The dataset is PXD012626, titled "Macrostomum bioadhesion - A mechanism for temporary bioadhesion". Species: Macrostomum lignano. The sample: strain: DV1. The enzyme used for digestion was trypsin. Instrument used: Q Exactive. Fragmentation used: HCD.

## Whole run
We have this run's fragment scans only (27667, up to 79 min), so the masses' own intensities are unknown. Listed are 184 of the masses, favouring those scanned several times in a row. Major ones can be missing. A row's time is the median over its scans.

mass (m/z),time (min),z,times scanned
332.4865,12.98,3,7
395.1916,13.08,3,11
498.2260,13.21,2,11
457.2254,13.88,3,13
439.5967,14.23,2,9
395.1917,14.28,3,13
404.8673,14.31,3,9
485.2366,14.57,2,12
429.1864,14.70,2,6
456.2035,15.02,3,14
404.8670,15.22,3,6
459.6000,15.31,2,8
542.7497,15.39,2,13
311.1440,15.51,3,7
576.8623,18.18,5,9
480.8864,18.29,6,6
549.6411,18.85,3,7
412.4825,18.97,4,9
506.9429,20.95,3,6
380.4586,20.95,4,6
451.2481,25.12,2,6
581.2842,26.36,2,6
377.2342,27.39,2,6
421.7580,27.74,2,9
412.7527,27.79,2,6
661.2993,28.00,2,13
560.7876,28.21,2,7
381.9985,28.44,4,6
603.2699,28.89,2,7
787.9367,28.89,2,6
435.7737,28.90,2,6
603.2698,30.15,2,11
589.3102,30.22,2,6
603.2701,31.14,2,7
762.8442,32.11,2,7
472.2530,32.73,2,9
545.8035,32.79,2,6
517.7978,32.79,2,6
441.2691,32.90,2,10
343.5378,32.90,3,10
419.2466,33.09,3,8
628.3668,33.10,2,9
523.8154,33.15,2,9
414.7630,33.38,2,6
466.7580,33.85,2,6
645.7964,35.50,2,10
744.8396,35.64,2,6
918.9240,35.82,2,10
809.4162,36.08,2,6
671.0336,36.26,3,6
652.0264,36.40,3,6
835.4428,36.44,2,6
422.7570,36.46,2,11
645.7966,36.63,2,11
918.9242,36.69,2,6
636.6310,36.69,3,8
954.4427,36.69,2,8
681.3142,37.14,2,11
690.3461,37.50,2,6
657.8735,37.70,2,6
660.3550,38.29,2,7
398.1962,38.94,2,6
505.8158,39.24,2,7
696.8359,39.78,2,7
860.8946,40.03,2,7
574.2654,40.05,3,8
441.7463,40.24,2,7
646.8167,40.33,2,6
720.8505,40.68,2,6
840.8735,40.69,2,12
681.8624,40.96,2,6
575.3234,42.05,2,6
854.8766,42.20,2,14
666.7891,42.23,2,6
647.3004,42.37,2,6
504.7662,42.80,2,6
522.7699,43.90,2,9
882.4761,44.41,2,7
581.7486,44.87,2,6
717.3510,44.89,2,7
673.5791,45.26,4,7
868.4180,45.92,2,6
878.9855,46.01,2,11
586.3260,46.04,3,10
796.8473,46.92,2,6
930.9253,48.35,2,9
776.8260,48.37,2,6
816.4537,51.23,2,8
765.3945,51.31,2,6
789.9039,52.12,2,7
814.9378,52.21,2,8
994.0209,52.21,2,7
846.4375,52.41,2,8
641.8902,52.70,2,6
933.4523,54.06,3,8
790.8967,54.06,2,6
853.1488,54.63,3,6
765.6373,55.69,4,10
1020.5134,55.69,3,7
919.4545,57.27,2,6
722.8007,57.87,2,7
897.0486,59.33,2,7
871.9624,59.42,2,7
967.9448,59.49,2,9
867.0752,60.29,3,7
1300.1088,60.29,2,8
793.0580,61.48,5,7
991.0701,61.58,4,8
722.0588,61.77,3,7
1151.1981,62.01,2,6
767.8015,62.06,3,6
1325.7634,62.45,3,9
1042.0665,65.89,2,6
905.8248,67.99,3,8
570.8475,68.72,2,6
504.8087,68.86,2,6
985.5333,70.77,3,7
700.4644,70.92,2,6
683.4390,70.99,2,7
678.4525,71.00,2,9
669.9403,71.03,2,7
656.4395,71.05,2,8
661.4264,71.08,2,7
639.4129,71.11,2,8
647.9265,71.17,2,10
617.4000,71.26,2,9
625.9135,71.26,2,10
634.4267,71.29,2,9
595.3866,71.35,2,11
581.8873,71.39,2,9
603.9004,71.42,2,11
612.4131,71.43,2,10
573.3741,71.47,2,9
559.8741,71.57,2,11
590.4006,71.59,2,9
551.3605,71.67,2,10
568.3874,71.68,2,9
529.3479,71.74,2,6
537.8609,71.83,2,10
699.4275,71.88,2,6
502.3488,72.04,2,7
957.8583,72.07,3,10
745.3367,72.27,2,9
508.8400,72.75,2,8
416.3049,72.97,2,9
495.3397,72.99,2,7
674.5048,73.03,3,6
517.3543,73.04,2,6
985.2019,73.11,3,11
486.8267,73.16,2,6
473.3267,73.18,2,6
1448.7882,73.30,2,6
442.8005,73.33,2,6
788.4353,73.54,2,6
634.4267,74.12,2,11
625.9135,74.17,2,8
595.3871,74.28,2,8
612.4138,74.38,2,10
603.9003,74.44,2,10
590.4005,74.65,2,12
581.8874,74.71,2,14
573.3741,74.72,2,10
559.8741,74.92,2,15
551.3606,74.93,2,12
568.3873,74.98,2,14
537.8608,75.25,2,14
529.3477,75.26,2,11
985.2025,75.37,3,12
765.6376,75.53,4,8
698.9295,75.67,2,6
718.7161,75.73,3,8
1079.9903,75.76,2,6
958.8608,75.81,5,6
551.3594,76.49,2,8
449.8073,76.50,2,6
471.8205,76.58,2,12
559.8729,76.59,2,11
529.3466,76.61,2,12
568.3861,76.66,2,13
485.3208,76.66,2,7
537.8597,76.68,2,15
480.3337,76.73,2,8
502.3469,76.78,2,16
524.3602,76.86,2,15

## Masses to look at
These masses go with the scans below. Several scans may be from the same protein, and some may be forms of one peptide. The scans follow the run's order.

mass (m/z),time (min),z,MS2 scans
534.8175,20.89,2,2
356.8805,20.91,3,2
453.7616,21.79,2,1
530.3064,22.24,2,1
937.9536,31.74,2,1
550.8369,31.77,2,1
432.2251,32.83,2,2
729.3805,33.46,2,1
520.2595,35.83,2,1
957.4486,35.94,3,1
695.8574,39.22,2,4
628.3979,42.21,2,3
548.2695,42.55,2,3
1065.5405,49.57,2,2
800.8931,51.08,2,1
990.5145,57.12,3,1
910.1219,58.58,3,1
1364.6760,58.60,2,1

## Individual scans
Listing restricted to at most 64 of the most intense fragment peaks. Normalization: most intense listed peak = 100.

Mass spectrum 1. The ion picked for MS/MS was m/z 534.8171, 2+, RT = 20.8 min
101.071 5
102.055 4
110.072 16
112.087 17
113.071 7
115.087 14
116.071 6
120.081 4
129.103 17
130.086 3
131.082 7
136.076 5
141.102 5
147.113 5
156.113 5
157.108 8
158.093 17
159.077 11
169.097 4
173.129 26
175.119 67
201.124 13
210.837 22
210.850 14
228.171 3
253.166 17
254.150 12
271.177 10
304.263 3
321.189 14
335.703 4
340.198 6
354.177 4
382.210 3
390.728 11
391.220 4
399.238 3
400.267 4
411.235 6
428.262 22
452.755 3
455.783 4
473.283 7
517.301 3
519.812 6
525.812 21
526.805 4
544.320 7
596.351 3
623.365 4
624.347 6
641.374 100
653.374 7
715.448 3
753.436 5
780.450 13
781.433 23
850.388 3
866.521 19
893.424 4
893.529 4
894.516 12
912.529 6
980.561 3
Proposed peptide: ASLRPAGQLR 0.99
From: VWFD domain-containing protein (BOX15_Mlig008746g5, A0A267G4B8)
Ions assigned: 175.119 = y(1), 473.283 = y(4), 544.320 = y(5), 641.374 = y(6), 321.189 = y(6)++, 399.238 = y(7)++, 455.783 = y(8)++, 159.077 = b(2), 428.262 = b(4), 596.351 = b(6), 653.374 = b(7), 781.433 = b(8), 391.220 = b(8)++, 894.516 = b(9), 157.108 = y(1)-H2O, 158.093 = y(1)-NH3, 271.177 = y(2)-NH3, 624.347 = y(6)-NH3, 780.450 = y(7)-NH3, 390.728 = y(7)-NH3++, 893.529 = y(8)-NH3, 980.561 = y(9)-NH3, 254.150 = b(3)-H2O, 411.235 = b(4)-NH3, 382.210 = b(8)-H2O++, 131.082 = a(2), 400.267 = a(4), 753.436 = a(8), 866.521 = a(9), 525.812 = prec-H2O++, 141.102 = PA-CO internal, 169.097 = PA internal, 173.129 = SL-CO internal, 201.124 = SL internal, 354.177 = PAGQ internal, 101.071 = imm(Q), 112.087 = imm(R-NH3)

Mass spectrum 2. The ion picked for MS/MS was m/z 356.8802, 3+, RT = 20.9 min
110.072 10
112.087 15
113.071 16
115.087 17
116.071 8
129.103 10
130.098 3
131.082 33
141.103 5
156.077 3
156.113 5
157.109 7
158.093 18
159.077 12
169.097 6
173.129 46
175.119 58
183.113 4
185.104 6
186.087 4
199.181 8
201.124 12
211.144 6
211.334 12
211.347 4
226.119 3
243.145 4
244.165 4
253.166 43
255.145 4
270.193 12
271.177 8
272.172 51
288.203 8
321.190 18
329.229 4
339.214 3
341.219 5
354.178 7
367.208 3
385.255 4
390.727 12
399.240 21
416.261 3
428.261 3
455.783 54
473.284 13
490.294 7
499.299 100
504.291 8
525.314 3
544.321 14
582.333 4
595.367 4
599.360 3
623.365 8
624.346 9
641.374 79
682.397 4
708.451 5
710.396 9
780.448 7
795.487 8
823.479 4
The same neutral mass as scan 1, at another charge and at about the same time. The peaks in common include scan 1's b(4), y(1), y(4), y(5), y(6), y(6)++, y(7)++ and y(8)++.
Proposed peptide: ASLRPAGQLR 0.99
From: VWFD domain-containing protein (BOX15_Mlig008746g5, A0A267G4B8)
Ions assigned: 175.119 = y(1), 288.203 = y(2), 416.261 = y(3), 473.284 = y(4), 544.321 = y(5), 641.374 = y(6), 321.190 = y(6)++, 399.240 = y(7)++, 455.783 = y(8)++, 499.299 = y(9)++, 159.077 = b(2), 428.261 = b(4), 525.314 = b(5), 157.109 = y(1)-H2O, 158.093 = y(1)-NH3, 270.193 = y(2)-H2O, 271.177 = y(2)-NH3, 624.346 = y(6)-NH3, 780.448 = y(7)-NH3, 390.727 = y(7)-NH3++, 490.294 = y(9)-H2O++, 131.082 = a(2), 244.165 = a(3), 141.103 = PA-CO internal, 169.097 = PA internal, 173.129 = SL-CO internal, 183.113 = SL-H2O internal, 186.087 = GQ internal, 201.124 = SL internal, 226.119 = PAG internal, 354.178 = PAGQ internal, 112.087 = imm(R-NH3)

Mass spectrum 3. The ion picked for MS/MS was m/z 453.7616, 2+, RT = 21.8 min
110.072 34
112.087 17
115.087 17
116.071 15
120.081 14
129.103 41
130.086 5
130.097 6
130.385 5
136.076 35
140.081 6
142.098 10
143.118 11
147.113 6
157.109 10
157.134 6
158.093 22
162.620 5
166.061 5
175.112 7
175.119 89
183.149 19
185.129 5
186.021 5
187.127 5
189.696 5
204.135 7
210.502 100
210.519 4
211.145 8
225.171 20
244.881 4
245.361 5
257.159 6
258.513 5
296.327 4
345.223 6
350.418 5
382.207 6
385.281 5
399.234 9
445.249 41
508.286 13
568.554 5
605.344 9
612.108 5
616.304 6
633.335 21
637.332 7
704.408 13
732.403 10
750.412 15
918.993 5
Proposed peptide: RLEYAVR 0.99
From: alanine transaminase (A0A1I8ICK6)
Ions assigned: 175.119 = y(1), 345.223 = y(3), 508.286 = y(4), 637.332 = y(5), 750.412 = y(6), 399.234 = b(3), 633.335 = b(5), 732.403 = b(6), 157.109 = y(1)-H2O, 158.093 = y(1)-NH3, 257.159 = y(2)-NH3, 382.207 = b(3)-NH3, 616.304 = b(5)-NH3, 605.344 = a(5), 704.408 = a(6), 445.249 = prec-NH3++, 112.087 = imm(R-NH3), 136.076 = imm(Y)

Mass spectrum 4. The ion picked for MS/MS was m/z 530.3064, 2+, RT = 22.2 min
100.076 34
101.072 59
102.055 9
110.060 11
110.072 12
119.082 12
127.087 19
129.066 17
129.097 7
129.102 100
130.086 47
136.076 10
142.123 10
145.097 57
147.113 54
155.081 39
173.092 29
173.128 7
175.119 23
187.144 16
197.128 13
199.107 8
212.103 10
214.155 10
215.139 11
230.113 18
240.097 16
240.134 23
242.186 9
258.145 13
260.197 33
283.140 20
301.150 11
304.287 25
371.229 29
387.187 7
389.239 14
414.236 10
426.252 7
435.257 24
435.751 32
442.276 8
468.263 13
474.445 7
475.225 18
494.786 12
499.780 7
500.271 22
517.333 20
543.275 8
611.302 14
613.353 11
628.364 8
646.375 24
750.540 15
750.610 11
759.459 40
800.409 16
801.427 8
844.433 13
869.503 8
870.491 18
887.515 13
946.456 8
Proposed peptide: ATQLEKELK 0.99
From: alanine transaminase (A0A1I8ICK6)
Ions assigned: 147.113 = y(1), 260.197 = y(2), 389.239 = y(3), 517.333 = y(4), 646.375 = y(5), 759.459 = y(6), 887.515 = y(7), 494.786 = y(8)++, 173.092 = b(2), 301.150 = b(3), 414.236 = b(4), 543.275 = b(5), 800.409 = b(7), 129.102 = y(1)-H2O, 130.086 = y(1)-NH3, 242.186 = y(2)-H2O, 371.229 = y(3)-H2O, 628.364 = y(5)-H2O, 869.503 = y(7)-H2O, 870.491 = y(7)-NH3, 435.257 = y(7)-H2O++, 435.751 = y(7)-NH3++, 155.081 = b(2)-H2O, 283.140 = b(3)-H2O, 145.097 = a(2), 212.103 = TQ-H2O internal, 230.113 = TQ internal, 240.134 = EK-H2O internal, 258.145 = EK internal, 387.187 = EKE internal, 500.271 = LEKE internal, 101.072 = imm(Q), 102.055 = imm(E)

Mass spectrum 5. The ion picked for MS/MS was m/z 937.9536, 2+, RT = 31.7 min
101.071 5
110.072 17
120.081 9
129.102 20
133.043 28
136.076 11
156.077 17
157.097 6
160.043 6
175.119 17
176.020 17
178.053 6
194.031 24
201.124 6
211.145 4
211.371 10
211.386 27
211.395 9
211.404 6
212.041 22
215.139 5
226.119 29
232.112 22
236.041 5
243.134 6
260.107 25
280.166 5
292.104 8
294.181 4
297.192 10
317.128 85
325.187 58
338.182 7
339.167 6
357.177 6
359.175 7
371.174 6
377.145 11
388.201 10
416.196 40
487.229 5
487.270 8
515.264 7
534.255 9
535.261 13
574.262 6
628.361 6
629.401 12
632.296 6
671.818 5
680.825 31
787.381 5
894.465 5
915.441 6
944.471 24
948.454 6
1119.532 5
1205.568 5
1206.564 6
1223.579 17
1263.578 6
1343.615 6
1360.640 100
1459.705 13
Proposed peptide: GVC[Carbamidomethyl]VVPGSGFGQRPGTYH 0.99
From: alanine transaminase (A0A1I8ICK6)
Ions assigned: 156.077 = y(1), 574.262 = y(5), 915.441 = y(8), 1119.532 = y(10), 1206.564 = y(11), 1263.578 = y(12), 632.296 = y(12)++, 1360.640 = y(13), 680.825 = y(13)++, 1459.705 = y(14), 157.097 = b(2), 317.128 = b(3), 416.196 = b(4), 515.264 = b(5), 1343.615 = y(13)-NH3, 671.818 = y(13)-H2O++, 129.102 = a(2), 388.201 = a(4), 487.270 = a(5), 232.112 = VC[Carbamidomethyl]-CO internal, 260.107 = VC[Carbamidomethyl] internal, 359.175 = VC[Carbamidomethyl]V internal, 101.071 = imm(Q), 110.072 = imm(H), 120.081 = imm(F), 133.043 = imm(C(cam)), 136.076 = imm(Y)

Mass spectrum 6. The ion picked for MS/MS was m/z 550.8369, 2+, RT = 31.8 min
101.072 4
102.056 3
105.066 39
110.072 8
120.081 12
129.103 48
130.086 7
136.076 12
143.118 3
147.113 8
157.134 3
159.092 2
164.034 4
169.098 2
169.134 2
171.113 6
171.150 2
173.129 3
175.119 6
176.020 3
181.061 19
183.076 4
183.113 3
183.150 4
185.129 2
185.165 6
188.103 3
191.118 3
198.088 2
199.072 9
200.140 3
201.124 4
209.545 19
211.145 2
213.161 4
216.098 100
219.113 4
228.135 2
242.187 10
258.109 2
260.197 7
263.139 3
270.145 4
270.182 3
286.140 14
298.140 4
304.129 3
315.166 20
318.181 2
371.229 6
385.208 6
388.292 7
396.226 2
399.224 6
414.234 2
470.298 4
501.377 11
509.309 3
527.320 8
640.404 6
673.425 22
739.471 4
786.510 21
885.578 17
Proposed peptide: SQVLGDLKLK 0.99
From: alanine transaminase (A0A1I8ICK6)
Ions assigned: 147.113 = y(1), 260.197 = y(2), 388.292 = y(3), 501.377 = y(4), 673.425 = y(6), 786.510 = y(7), 885.578 = y(8), 216.098 = b(2), 315.166 = b(3), 129.103 = y(1)-H2O, 130.086 = y(1)-NH3, 242.187 = y(2)-H2O, 198.088 = b(2)-H2O, 199.072 = b(2)-NH3, 298.140 = b(3)-NH3, 188.103 = a(2), 143.118 = LG-CO internal, 171.113 = LG internal, 185.165 = VL-CO internal, 200.140 = QV-CO internal, 213.161 = VL internal, 228.135 = QV internal, 270.182 = VLG internal, 286.140 = LGD internal, 385.208 = VLGD internal, 399.224 = LGDL internal, 414.234 = GDLK internal, 470.298 = DLKL internal, 101.072 = imm(Q)

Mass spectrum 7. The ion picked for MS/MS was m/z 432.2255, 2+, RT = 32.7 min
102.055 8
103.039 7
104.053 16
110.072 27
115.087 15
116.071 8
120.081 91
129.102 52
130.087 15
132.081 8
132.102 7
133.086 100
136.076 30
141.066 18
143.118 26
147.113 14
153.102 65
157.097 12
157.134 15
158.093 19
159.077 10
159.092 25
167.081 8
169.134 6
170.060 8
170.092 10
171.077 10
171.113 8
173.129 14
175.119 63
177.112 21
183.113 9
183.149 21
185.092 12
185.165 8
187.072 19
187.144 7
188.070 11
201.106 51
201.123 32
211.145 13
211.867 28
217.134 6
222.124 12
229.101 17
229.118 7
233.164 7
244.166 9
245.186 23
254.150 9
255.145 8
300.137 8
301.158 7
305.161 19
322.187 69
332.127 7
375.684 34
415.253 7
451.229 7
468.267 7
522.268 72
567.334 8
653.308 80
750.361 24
Proposed peptide: LPMAEFR 0.99
From: VWFD domain-containing protein (BOX15_Mlig008746g5, A0A267G4B8)
Ions assigned: 175.119 = y(1), 322.187 = y(2), 451.229 = y(3), 522.268 = y(4), 653.308 = y(5), 750.361 = y(6), 375.684 = y(6)++, 211.145 = b(2), 158.093 = y(1)-NH3, 305.161 = y(2)-NH3, 183.149 = a(2), 300.137 = PMA internal, 332.127 = MAE internal, 102.055 = imm(E), 104.053 = imm(M), 120.081 = imm(F)

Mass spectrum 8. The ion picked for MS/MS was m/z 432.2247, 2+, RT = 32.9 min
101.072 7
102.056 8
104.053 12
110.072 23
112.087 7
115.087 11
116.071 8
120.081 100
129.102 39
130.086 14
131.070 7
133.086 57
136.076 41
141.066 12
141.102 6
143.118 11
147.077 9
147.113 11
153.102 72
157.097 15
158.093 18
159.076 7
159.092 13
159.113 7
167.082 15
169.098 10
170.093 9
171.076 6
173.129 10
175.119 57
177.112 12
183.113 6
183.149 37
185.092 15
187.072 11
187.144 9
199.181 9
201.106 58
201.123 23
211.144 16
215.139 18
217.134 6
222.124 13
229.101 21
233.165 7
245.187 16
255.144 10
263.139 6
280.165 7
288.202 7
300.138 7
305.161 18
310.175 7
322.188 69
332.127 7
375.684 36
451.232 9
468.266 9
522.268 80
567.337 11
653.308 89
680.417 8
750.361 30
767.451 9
The same precursor as scan 7 and at about the same time. The peaks in common include scan 7's b(2), y(1), y(2), y(3), y(4), y(5), y(6) and y(6)++.
Proposed peptide: LPMAEFR 0.99
From: VWFD domain-containing protein (BOX15_Mlig008746g5, A0A267G4B8)
Ions assigned: 175.119 = y(1), 322.188 = y(2), 451.232 = y(3), 522.268 = y(4), 653.308 = y(5), 750.361 = y(6), 375.684 = y(6)++, 211.144 = b(2), 158.093 = y(1)-NH3, 305.161 = y(2)-NH3, 183.149 = a(2), 201.106 = PM-CO internal, 229.101 = PM internal, 300.138 = PMA internal, 332.127 = MAE internal, 102.056 = imm(E), 104.053 = imm(M), 112.087 = imm(R-NH3), 120.081 = imm(F)

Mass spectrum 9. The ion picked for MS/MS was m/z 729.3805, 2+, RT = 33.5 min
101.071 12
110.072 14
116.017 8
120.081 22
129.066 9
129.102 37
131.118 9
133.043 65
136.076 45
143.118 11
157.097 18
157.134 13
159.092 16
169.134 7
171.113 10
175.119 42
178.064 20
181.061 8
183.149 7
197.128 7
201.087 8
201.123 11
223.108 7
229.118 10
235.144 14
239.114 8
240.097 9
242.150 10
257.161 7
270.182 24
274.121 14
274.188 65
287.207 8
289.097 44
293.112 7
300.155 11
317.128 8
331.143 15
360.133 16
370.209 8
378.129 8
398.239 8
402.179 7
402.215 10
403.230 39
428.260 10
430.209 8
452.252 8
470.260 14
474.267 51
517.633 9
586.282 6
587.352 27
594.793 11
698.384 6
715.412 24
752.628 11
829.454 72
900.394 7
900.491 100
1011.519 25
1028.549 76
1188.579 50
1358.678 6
Proposed peptide: VGLC[Carbamidomethyl]QANQLAEVR 0.99
From: a variant or close relative of VWFD domain-containing protein (BOX15_Mlig008746g5, A0A267G4B8)
Ions assigned: 175.119 = y(1), 274.188 = y(2), 403.230 = y(3), 474.267 = y(4), 587.352 = y(5), 715.412 = y(6), 829.454 = y(7), 900.491 = y(8), 1028.549 = y(9), 1188.579 = y(10), 594.793 = y(10)++, 1358.678 = y(12), 157.097 = b(2), 270.182 = b(3), 430.209 = b(4), 257.161 = y(2)-NH3, 698.384 = y(6)-NH3, 1011.519 = y(9)-NH3, 586.282 = y(10)-NH3++, 129.102 = a(2), 402.215 = a(4), 143.118 = GL-CO internal, 171.113 = GL internal, 201.087 = AE internal, 201.123 = EV-CO internal, 229.118 = EV internal, 242.150 = QL internal, 274.121 = LC[Carbamidomethyl] internal, 289.097 = C[Carbamidomethyl]Q internal, 300.155 = AEV internal, 331.143 = GLC[Carbamidomethyl] internal, 360.133 = C[Carbamidomethyl]QA internal, 402.179 = LC[Carbamidomethyl]Q internal, 101.071 = imm(Q), 133.043 = imm(C(cam))

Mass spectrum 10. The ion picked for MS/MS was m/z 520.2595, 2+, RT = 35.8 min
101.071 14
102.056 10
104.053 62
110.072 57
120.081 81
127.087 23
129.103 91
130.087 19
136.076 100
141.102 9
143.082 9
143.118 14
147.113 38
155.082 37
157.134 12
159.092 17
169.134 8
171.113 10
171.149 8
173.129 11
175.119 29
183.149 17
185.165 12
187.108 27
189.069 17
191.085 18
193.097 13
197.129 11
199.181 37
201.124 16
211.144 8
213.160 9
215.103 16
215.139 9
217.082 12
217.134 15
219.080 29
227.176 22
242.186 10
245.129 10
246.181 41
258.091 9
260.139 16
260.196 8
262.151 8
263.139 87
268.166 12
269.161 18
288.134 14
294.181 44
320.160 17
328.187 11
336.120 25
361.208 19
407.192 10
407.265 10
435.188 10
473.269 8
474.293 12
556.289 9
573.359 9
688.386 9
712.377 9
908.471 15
Proposed peptide: MGYDVIDVK 0.99
From: a variant or close relative of VWFD domain-containing protein (BOX15_Mlig008746g5, A0A267G4B8)
Ions assigned: 147.113 = y(1), 246.181 = y(2), 361.208 = y(3), 474.293 = y(4), 573.359 = y(5), 688.386 = y(6), 908.471 = y(8), 189.069 = b(2), 129.103 = y(1)-H2O, 130.087 = y(1)-NH3, 328.187 = DVI internal, 336.120 = GYD internal, 435.188 = GYDV internal, 104.053 = imm(M), 136.076 = imm(Y)

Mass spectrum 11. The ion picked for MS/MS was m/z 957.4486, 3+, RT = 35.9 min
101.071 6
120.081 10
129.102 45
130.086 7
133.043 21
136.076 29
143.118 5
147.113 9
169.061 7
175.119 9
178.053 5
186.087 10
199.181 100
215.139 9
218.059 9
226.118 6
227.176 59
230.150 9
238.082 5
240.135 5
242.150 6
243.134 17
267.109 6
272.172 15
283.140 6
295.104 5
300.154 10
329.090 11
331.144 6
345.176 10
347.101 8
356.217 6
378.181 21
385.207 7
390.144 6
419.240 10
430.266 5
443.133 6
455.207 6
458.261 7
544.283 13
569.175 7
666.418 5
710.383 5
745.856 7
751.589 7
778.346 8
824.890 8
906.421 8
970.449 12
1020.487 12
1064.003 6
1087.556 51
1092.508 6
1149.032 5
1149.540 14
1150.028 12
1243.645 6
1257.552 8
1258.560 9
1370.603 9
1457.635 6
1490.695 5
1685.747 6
Proposed peptide: ILEGC[Carbamidomethyl]GGGSVGAYSASC[Carbamidomethyl]GVPVIREDC[Carbamidomethyl]AK picked at isotope +1 0.90
From: alanine transaminase (A0A1I8ICK6)
Ions assigned: 147.113 = y(1), 378.181 = y(3), 778.346 = y(6), 1087.556 = y(9), 544.283 = y(9)++, 1243.645 = y(11), 1490.695 = y(13), 745.856 = y(13)++, 824.890 = y(15)++, 906.421 = y(16)++, 970.449 = y(18)++, 1149.032 = y(23)++, 1257.552 = y(25)++, 227.176 = b(2), 356.217 = b(3), 129.102 = y(1)-H2O, 130.086 = y(1)-NH3, 199.181 = a(2), 215.139 = LE-CO internal, 218.059 = GC[Carbamidomethyl] internal, 243.134 = LE internal, 300.154 = LEG internal, 329.090 = EGC[Carbamidomethyl]-H2O internal, 347.101 = EGC[Carbamidomethyl] internal, 710.383 = PVIRED internal, 133.043 = imm(C(cam)), 136.076 = imm(Y), 1149.540 = y(23)++ isotope

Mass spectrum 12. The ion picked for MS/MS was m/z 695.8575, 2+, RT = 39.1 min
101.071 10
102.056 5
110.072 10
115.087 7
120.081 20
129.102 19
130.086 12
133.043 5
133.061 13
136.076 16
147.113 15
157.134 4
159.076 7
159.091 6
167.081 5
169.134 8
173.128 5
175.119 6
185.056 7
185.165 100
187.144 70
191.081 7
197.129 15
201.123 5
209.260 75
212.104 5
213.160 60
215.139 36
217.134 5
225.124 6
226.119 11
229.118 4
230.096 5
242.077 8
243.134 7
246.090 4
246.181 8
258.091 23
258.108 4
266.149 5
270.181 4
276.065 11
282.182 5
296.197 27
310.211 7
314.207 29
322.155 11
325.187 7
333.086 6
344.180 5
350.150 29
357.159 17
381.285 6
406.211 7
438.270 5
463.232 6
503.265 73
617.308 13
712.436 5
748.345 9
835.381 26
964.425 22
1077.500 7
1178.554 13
Proposed peptide: VLTLESMNPC[Carbamidomethyl]VK 0.99
From: alanine transaminase (A0A1I8ICK6)
Ions assigned: 147.113 = y(1), 246.181 = y(2), 406.211 = y(3), 503.265 = y(4), 617.308 = y(5), 748.345 = y(6), 835.381 = y(7), 964.425 = y(8), 1077.500 = y(9), 1178.554 = y(10), 213.160 = b(2), 314.207 = b(3), 129.102 = y(1)-H2O, 130.086 = y(1)-NH3, 296.197 = b(3)-H2O, 185.165 = a(2), 187.144 = LT-CO internal, 197.129 = LT-H2O internal, 212.104 = NP internal, 215.139 = LT internal, 225.124 = LE-H2O internal, 230.096 = PC[Carbamidomethyl]-CO internal, 243.134 = LE internal, 246.090 = MN internal, 258.091 = PC[Carbamidomethyl] internal, 344.180 = TLE internal, 357.159 = PC[Carbamidomethyl]V internal, 102.056 = imm(E), 133.043 = imm(C(cam))

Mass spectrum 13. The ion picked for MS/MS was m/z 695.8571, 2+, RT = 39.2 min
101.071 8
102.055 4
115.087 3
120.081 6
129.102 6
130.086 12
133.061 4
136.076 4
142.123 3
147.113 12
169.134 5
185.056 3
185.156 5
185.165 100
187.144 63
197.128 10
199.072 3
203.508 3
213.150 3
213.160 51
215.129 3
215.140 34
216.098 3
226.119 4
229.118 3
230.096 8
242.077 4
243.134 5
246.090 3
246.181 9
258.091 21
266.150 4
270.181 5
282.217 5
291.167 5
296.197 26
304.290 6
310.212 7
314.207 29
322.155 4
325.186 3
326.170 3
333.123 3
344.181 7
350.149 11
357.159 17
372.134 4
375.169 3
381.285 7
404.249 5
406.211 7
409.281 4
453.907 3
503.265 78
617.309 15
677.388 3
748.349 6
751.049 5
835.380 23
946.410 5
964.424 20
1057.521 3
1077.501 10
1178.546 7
Same precursor as scan 12 and at about the same time. Recurring here: that scan's y(3), y(4), y(5), y(6), y(7), y(8), y(9) and y(10).
Proposed peptide: VLTLESMNPC[Carbamidomethyl]VK 0.99
From: alanine transaminase (A0A1I8ICK6)
Ions assigned: 147.113 = y(1), 246.181 = y(2), 406.211 = y(3), 503.265 = y(4), 617.309 = y(5), 748.349 = y(6), 835.380 = y(7), 964.424 = y(8), 1077.501 = y(9), 1178.546 = y(10), 213.160 = b(2), 314.207 = b(3), 129.102 = y(1)-H2O, 130.086 = y(1)-NH3, 946.410 = y(8)-H2O, 296.197 = b(3)-H2O, 409.281 = b(4)-H2O, 185.165 = a(2), 187.144 = LT-CO internal, 197.128 = LT-H2O internal, 215.140 = LT internal, 230.096 = PC[Carbamidomethyl]-CO internal, 243.134 = LE internal, 246.090 = MN internal, 258.091 = PC[Carbamidomethyl] internal, 326.170 = TLE-H2O internal, 333.123 = SMN internal, 344.181 = TLE internal, 357.159 = PC[Carbamidomethyl]V internal, 372.134 = NPC[Carbamidomethyl] internal, 102.055 = imm(E)

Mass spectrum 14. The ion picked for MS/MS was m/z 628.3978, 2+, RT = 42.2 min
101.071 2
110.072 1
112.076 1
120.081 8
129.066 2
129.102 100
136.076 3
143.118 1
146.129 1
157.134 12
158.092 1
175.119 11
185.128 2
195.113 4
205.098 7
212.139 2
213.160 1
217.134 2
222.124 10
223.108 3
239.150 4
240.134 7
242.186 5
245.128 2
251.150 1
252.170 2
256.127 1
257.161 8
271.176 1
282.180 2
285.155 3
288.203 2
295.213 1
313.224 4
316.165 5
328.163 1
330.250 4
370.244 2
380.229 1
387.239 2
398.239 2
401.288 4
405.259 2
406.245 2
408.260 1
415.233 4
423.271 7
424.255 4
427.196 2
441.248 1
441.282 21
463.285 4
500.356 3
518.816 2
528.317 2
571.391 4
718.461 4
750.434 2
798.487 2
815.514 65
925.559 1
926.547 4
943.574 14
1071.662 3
Proposed peptide: ALKQPFAVLLR 0.99
From: VWFD domain-containing protein (BOX15_Mlig008746g5, A0A267G4B8)
Ions assigned: 175.119 = y(1), 288.203 = y(2), 401.288 = y(3), 500.356 = y(4), 571.391 = y(5), 718.461 = y(6), 815.514 = y(7), 408.260 = y(7)++, 943.574 = y(8), 1071.662 = y(9), 185.128 = b(2), 313.224 = b(3), 441.282 = b(4), 158.092 = y(1)-NH3, 271.176 = y(2)-NH3, 798.487 = y(7)-NH3, 926.547 = y(8)-NH3, 295.213 = b(3)-H2O, 423.271 = b(4)-H2O, 424.255 = b(4)-NH3, 157.134 = a(2), 213.160 = VL internal, 217.134 = PF-CO internal, 242.186 = LK internal, 245.128 = PF internal, 257.161 = KQ internal, 316.165 = PFA internal, 370.244 = LKQ internal, 415.233 = PFAV internal, 528.317 = PFAVL internal, 101.071 = imm(Q), 120.081 = imm(F)

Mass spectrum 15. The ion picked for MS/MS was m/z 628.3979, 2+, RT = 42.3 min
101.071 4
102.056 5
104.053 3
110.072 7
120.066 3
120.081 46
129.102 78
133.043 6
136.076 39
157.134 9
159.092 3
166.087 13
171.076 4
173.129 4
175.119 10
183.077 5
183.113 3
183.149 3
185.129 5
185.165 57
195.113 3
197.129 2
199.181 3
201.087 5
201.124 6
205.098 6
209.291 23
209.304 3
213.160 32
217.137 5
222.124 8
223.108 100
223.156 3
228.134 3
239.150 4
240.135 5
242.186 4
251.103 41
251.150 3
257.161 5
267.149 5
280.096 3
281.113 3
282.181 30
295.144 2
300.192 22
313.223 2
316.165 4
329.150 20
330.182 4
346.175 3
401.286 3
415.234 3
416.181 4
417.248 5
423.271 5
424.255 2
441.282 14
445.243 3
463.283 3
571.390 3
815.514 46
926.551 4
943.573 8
Same precursor as scan 14 and at about the same time. Recurring here: that scan's b(2), b(3), b(4), y(1), y(3), y(5), y(7) and y(8).
Proposed peptide: ALKQPFAVLLR 0.99
From: VWFD domain-containing protein (BOX15_Mlig008746g5, A0A267G4B8)
Ions assigned: 175.119 = y(1), 401.286 = y(3), 571.390 = y(5), 815.514 = y(7), 943.573 = y(8), 185.129 = b(2), 313.223 = b(3), 441.282 = b(4), 926.551 = y(8)-NH3, 423.271 = b(4)-H2O, 424.255 = b(4)-NH3, 157.134 = a(2), 316.165 = PFA internal, 415.234 = PFAV internal, 101.071 = imm(Q), 120.081 = imm(F)

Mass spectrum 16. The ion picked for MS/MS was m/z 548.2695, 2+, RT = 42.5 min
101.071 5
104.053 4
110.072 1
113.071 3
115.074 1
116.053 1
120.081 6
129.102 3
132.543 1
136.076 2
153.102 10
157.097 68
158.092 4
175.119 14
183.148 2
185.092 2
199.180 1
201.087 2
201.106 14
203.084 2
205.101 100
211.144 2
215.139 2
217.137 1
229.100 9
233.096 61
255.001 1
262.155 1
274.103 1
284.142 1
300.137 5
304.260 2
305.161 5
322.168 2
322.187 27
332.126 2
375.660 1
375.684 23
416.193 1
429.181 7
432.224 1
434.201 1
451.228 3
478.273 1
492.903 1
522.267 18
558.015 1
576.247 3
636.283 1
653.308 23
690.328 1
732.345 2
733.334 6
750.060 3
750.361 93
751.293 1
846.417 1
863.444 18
Compared with scan 7, this peptide measures about 232.09 Da heavier. Recurring here: scan 7's y(1), y(2), y(3), y(4), y(5), y(6) and y(6)++.
Proposed peptide: TMLPMAEFR 0.99
From: VWFD domain-containing protein (BOX15_Mlig008746g5, A0A267G4B8)
Ions assigned: 175.119 = y(1), 322.187 = y(2), 451.228 = y(3), 522.267 = y(4), 653.308 = y(5), 750.361 = y(6), 375.684 = y(6)++, 863.444 = y(7), 432.224 = y(7)++, 233.096 = b(2), 158.092 = y(1)-NH3, 305.161 = y(2)-NH3, 434.201 = y(3)-NH3, 636.283 = y(5)-NH3, 732.345 = y(6)-H2O, 733.334 = y(6)-NH3, 846.417 = y(7)-NH3, 205.101 = a(2), 183.148 = LP-CO internal, 201.087 = AE internal, 201.106 = PM-CO internal, 203.084 = MA internal, 211.144 = LP internal, 229.100 = PM internal, 300.137 = PMA internal, 332.126 = MAE internal, 429.181 = PMAE internal, 576.247 = PMAEF internal, 104.053 = imm(M), 120.081 = imm(F)

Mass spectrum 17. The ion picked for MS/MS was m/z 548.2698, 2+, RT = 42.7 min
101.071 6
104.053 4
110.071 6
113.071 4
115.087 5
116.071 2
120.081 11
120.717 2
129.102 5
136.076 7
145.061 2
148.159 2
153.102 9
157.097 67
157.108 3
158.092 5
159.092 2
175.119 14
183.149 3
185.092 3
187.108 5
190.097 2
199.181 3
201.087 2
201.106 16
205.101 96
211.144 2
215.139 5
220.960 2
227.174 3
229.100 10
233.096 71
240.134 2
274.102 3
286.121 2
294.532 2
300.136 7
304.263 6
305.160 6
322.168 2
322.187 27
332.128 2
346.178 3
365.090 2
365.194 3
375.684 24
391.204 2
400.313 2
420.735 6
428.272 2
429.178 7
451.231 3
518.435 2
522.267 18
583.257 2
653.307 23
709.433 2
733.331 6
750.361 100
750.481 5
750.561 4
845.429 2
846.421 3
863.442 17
The same precursor as scan 16 and at about the same time. Shared peaks include that scan's y(1), y(2), y(3), y(4), y(5), y(6), y(6)++ and y(7).
Proposed peptide: TMLPMAEFR 0.99
From: VWFD domain-containing protein (BOX15_Mlig008746g5, A0A267G4B8)
Ions assigned: 175.119 = y(1), 322.187 = y(2), 451.231 = y(3), 522.267 = y(4), 653.307 = y(5), 750.361 = y(6), 375.684 = y(6)++, 863.442 = y(7), 233.096 = b(2), 346.178 = b(3), 157.108 = y(1)-H2O, 158.092 = y(1)-NH3, 305.160 = y(2)-NH3, 733.331 = y(6)-NH3, 845.429 = y(7)-H2O, 846.421 = y(7)-NH3, 205.101 = a(2), 183.149 = LP-CO internal, 201.087 = AE internal, 201.106 = PM-CO internal, 211.144 = LP internal, 229.100 = PM internal, 300.136 = PMA internal, 332.128 = MAE internal, 429.178 = PMAE internal, 104.053 = imm(M), 120.081 = imm(F)

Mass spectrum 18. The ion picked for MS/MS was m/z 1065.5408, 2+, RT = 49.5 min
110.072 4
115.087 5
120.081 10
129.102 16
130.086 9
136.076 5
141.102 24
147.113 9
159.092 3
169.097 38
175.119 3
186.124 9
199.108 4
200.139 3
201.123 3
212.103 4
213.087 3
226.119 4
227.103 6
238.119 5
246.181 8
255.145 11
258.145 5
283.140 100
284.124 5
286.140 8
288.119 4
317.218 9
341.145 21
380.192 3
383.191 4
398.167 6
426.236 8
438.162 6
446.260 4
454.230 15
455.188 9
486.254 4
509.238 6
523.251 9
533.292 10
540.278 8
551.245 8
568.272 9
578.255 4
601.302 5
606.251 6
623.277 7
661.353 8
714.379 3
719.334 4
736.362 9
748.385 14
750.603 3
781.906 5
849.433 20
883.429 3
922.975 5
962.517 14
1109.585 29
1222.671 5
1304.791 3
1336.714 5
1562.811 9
Proposed peptide: DGIPANPENIFLTSGASEAVK 0.99
From: alanine transaminase (A0A1I8ICK6)
Ions assigned: 147.113 = y(1), 246.181 = y(2), 317.218 = y(3), 446.260 = y(4), 533.292 = y(5), 661.353 = y(7), 748.385 = y(8), 849.433 = y(9), 962.517 = y(10), 1109.585 = y(11), 1222.671 = y(12), 1336.714 = y(13), 1562.811 = y(15), 781.906 = y(15)++, 922.975 = y(18)++, 286.140 = b(3), 383.191 = b(4), 454.230 = b(5), 568.272 = b(6), 129.102 = y(1)-H2O, 130.086 = y(1)-NH3, 551.245 = b(6)-NH3, 258.145 = a(3), 426.236 = a(5), 540.278 = a(6), 283.140 = PAN internal, 288.119 = ASE internal, 341.145 = NPE internal, 380.192 = PANP internal, 455.188 = NPEN internal, 509.238 = PANPE internal, 601.302 = PENIF internal, 623.277 = PANPEN internal, 714.379 = PENIFL internal, 120.081 = imm(F)

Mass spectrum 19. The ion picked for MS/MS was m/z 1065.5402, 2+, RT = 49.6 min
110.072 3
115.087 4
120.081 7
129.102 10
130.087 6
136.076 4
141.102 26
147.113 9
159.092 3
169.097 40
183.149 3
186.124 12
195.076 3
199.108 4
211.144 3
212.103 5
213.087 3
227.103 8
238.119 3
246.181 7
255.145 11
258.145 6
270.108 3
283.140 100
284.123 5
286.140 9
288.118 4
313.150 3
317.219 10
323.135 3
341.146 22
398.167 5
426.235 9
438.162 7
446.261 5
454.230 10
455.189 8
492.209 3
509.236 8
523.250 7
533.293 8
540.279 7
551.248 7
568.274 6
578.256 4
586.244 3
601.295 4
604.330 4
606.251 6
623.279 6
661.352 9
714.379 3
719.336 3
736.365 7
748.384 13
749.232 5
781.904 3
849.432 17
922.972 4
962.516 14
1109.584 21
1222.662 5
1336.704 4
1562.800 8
Same precursor as scan 18 and at about the same time. Recurring here: scan 18's y(9), y(10), y(11), y(12), y(13), y(15), y(15)++ and y(18)++.
Proposed peptide: DGIPANPENIFLTSGASEAVK 0.99
From: alanine transaminase (A0A1I8ICK6)
Ions assigned: 147.113 = y(1), 246.181 = y(2), 317.219 = y(3), 446.261 = y(4), 533.293 = y(5), 604.330 = y(6), 661.352 = y(7), 748.384 = y(8), 849.432 = y(9), 962.516 = y(10), 1109.584 = y(11), 1222.662 = y(12), 1336.704 = y(13), 1562.800 = y(15), 781.904 = y(15)++, 922.972 = y(18)++, 286.140 = b(3), 454.230 = b(5), 568.274 = b(6), 129.102 = y(1)-H2O, 130.087 = y(1)-NH3, 551.248 = b(6)-NH3, 258.145 = a(3), 426.235 = a(5), 540.279 = a(6), 270.108 = ASE-H2O internal, 283.140 = PAN internal, 288.118 = ASE internal, 323.135 = NPE-H2O internal, 341.146 = NPE internal, 455.189 = NPEN internal, 509.236 = PANPE internal, 601.295 = PENIF internal, 623.279 = PANPEN internal, 714.379 = PENIFL internal, 120.081 = imm(F)

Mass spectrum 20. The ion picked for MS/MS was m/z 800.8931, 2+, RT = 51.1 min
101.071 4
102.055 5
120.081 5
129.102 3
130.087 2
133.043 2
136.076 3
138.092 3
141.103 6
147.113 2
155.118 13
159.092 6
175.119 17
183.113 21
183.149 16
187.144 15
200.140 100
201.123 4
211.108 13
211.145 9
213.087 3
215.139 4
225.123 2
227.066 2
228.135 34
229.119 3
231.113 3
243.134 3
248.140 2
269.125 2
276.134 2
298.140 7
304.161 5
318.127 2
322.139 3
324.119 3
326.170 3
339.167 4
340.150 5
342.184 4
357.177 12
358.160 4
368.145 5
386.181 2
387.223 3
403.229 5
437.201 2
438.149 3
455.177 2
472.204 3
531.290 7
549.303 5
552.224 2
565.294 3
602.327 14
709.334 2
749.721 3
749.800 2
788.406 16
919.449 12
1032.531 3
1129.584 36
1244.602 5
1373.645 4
Proposed peptide: NLEDPLMWAQVER 0.99
From: VWFD domain-containing protein (BOX15_Mlig008746g5, A0A267G4B8)
Ions assigned: 175.119 = y(1), 304.161 = y(2), 403.229 = y(3), 531.290 = y(4), 602.327 = y(5), 788.406 = y(6), 919.449 = y(7), 1032.531 = y(8), 1129.584 = y(9), 565.294 = y(9)++, 1244.602 = y(10), 1373.645 = y(11), 228.135 = b(2), 357.177 = b(3), 472.204 = b(4), 211.108 = b(2)-NH3, 339.167 = b(3)-H2O, 340.150 = b(3)-NH3, 455.177 = b(4)-NH3, 200.140 = a(2), 183.149 = PL-CO internal, 201.123 = VE-CO internal, 211.145 = PL internal, 213.087 = DP internal, 215.139 = LE-CO internal, 225.123 = LE-H2O internal, 229.119 = VE internal, 243.134 = LE internal, 318.127 = MW internal, 326.170 = DPL internal, 342.184 = PLM internal, 358.160 = LED internal, 386.181 = WAQ internal, 101.071 = imm(Q), 102.055 = imm(E), 159.092 = imm(W)

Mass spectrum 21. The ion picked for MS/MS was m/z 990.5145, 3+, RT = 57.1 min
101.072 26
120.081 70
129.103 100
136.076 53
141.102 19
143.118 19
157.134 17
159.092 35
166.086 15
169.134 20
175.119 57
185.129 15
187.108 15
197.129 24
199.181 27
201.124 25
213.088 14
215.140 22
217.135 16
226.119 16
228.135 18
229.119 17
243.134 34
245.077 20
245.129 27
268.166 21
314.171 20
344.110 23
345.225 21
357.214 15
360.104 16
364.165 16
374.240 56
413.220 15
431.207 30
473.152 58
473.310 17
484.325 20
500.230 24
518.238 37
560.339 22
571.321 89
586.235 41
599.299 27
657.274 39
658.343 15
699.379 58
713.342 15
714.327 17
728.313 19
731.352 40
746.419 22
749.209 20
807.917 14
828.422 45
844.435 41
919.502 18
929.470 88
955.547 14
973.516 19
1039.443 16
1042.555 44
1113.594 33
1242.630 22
Proposed peptide: LKLIGSDDISASDVEALEALTEQPEGLR 0.90
From: a variant or close relative of VWFD domain-containing protein (BOX15_Mlig008746g5, A0A267G4B8)
Ions assigned: 175.119 = y(1), 345.225 = y(3), 571.321 = y(5), 699.379 = y(6), 828.422 = y(7), 929.470 = y(8), 1042.555 = y(9), 1242.630 = y(11), 955.547 = b(9), 658.343 = b(13)++, 807.917 = b(16)++, 169.134 = b(3)-H2O++, 413.220 = b(8)-NH3++, 314.171 = EAL internal, 101.072 = imm(Q)

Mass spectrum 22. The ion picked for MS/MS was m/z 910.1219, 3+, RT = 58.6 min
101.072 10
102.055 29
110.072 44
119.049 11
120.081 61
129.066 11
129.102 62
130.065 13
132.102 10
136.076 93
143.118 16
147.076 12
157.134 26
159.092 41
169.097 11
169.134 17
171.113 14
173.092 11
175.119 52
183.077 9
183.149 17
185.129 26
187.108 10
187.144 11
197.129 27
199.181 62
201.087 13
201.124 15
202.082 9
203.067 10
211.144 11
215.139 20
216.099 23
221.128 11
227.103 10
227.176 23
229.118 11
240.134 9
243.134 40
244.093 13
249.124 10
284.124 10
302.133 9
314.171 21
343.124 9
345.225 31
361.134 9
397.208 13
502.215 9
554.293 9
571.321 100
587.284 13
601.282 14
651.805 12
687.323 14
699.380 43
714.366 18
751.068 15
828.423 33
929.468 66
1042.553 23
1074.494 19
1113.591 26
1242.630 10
Relative to scan 21, this peptide measures about 241.18 Da lighter. Shared peaks include that scan's y(1), y(3), y(5), y(6), y(7), y(8), y(9) and y(11). Moved by the same mass: that scan's b(9) to 714.366 (b(7) here).
Proposed peptide: LIGSDDISASDVEALEALTEQPEGLR 0.99
From: a variant or close relative of VWFD domain-containing protein (BOX15_Mlig008746g5, A0A267G4B8)
Ions assigned: 175.119 = y(1), 345.225 = y(3), 571.321 = y(5), 699.380 = y(6), 828.423 = y(7), 929.468 = y(8), 1042.553 = y(9), 1113.591 = y(10), 1242.630 = y(11), 227.176 = b(2), 601.282 = b(6), 714.366 = b(7), 1074.494 = b(11), 554.293 = y(5)-NH3, 199.181 = a(2), 284.124 = PEG internal, 302.133 = SDV internal, 314.171 = EAL internal, 361.134 = SASD internal, 397.208 = PEGL internal, 101.072 = imm(Q), 102.055 = imm(E)

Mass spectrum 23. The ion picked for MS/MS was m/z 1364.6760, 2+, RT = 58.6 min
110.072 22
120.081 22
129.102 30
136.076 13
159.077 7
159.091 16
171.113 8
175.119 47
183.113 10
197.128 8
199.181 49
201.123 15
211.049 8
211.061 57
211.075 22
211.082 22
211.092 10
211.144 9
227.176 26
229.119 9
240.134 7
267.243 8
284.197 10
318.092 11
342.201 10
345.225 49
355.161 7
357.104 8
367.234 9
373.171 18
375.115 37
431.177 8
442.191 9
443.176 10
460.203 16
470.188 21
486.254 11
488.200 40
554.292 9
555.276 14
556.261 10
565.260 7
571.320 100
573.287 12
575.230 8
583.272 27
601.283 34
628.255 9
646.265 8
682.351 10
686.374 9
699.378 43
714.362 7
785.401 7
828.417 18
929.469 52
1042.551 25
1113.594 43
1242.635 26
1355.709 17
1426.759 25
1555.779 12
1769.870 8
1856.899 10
Same neutral mass as scan 22, at another charge and at about the same time. The peaks in common include scan 22's y(3), y(5), y(6), y(7), y(8), y(9), y(10) and y(11).
Proposed peptide: LIGSDDISASDVEALEALTEQPEGLR 0.99
From: a variant or close relative of VWFD domain-containing protein (BOX15_Mlig008746g5, A0A267G4B8)
Ions assigned: 175.119 = y(1), 345.225 = y(3), 571.320 = y(5), 699.378 = y(6), 828.417 = y(7), 929.469 = y(8), 1042.551 = y(9), 1113.594 = y(10), 1242.635 = y(11), 1355.709 = y(12), 1426.759 = y(13), 1555.779 = y(14), 1769.870 = y(16), 1856.899 = y(17), 227.176 = b(2), 284.197 = b(3), 486.254 = b(5), 601.283 = b(6), 714.362 = b(7), 554.292 = y(5)-NH3, 682.351 = y(6)-NH3, 583.272 = b(6)-H2O, 199.181 = a(2), 573.287 = a(6), 686.374 = a(7), 159.077 = SA internal, 171.113 = IG internal, 183.113 = IS-H2O internal, 201.123 = IS internal, 229.119 = DI internal, 318.092 = SDD internal, 355.161 = EQP internal, 373.171 = IGSD internal, 375.115 = GSDD internal, 431.177 = SDDI internal

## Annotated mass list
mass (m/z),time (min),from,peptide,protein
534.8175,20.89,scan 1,ASLRPAGQLR,VWFD domain-containing protein (A0A267G4B8)
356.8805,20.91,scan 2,ASLRPAGQLR,VWFD domain-containing protein (A0A267G4B8)
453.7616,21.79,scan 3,RLEYAVR,alanine transaminase (A0A1I8ICK6)
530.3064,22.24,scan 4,ATQLEKELK,alanine transaminase (A0A1I8ICK6)
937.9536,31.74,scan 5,GVC[Carbamidomethyl]VVPGSGFGQRPGTYH,alanine transaminase (A0A1I8ICK6)
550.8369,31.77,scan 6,SQVLGDLKLK,alanine transaminase (A0A1I8ICK6)
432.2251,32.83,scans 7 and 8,LPMAEFR,VWFD domain-containing protein (A0A267G4B8)
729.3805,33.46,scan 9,VGLC[Carbamidomethyl]QANQLAEVR,a variant or close relative of VWFD domain-containing protein (A0A267G4B8)
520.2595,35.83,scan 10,MGYDVIDVK,a variant or close relative of VWFD domain-containing protein (A0A267G4B8)
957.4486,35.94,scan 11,ILEGC[Carbamidomethyl]GGGSVGAYSASC[Carbamidomethyl]GVPVIREDC[Carbamidomethyl]AK picked at isotope +1,alanine transaminase (A0A1I8ICK6)
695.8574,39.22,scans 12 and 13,VLTLESMNPC[Carbamidomethyl]VK,alanine transaminase (A0A1I8ICK6)
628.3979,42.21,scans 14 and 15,ALKQPFAVLLR,VWFD domain-containing protein (A0A267G4B8)
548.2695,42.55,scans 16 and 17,TMLPMAEFR,VWFD domain-containing protein (A0A267G4B8)
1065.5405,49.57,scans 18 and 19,DGIPANPENIFLTSGASEAVK,alanine transaminase (A0A1I8ICK6)
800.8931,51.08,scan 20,NLEDPLMWAQVER,VWFD domain-containing protein (A0A267G4B8)
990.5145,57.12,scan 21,LKLIGSDDISASDVEALEALTEQPEGLR,a variant or close relative of VWFD domain-containing protein (A0A267G4B8)
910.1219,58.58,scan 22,LIGSDDISASDVEALEALTEQPEGLR,a variant or close relative of VWFD domain-containing protein (A0A267G4B8)
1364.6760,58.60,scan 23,LIGSDDISASDVEALEALTEQPEGLR,a variant or close relative of VWFD domain-containing protein (A0A267G4B8)

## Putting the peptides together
- Scans 1, 2, 7, 8, 9, 10, 14, 15, 16, 17, 20, 21, 22 and 23: 9 peptides of VWFD domain-containing protein (BOX15_Mlig008746g5, A0A267G4B8) or of its close relatives.
- Scans 3, 4, 5, 6, 11, 12, 13, 18 and 19: 7 peptides of alanine transaminase (A0A1I8ICK6). These scans cover residues 371-380, 439-456, 524-542, 549-557, 615-642 and 648-668 of its 974 residues.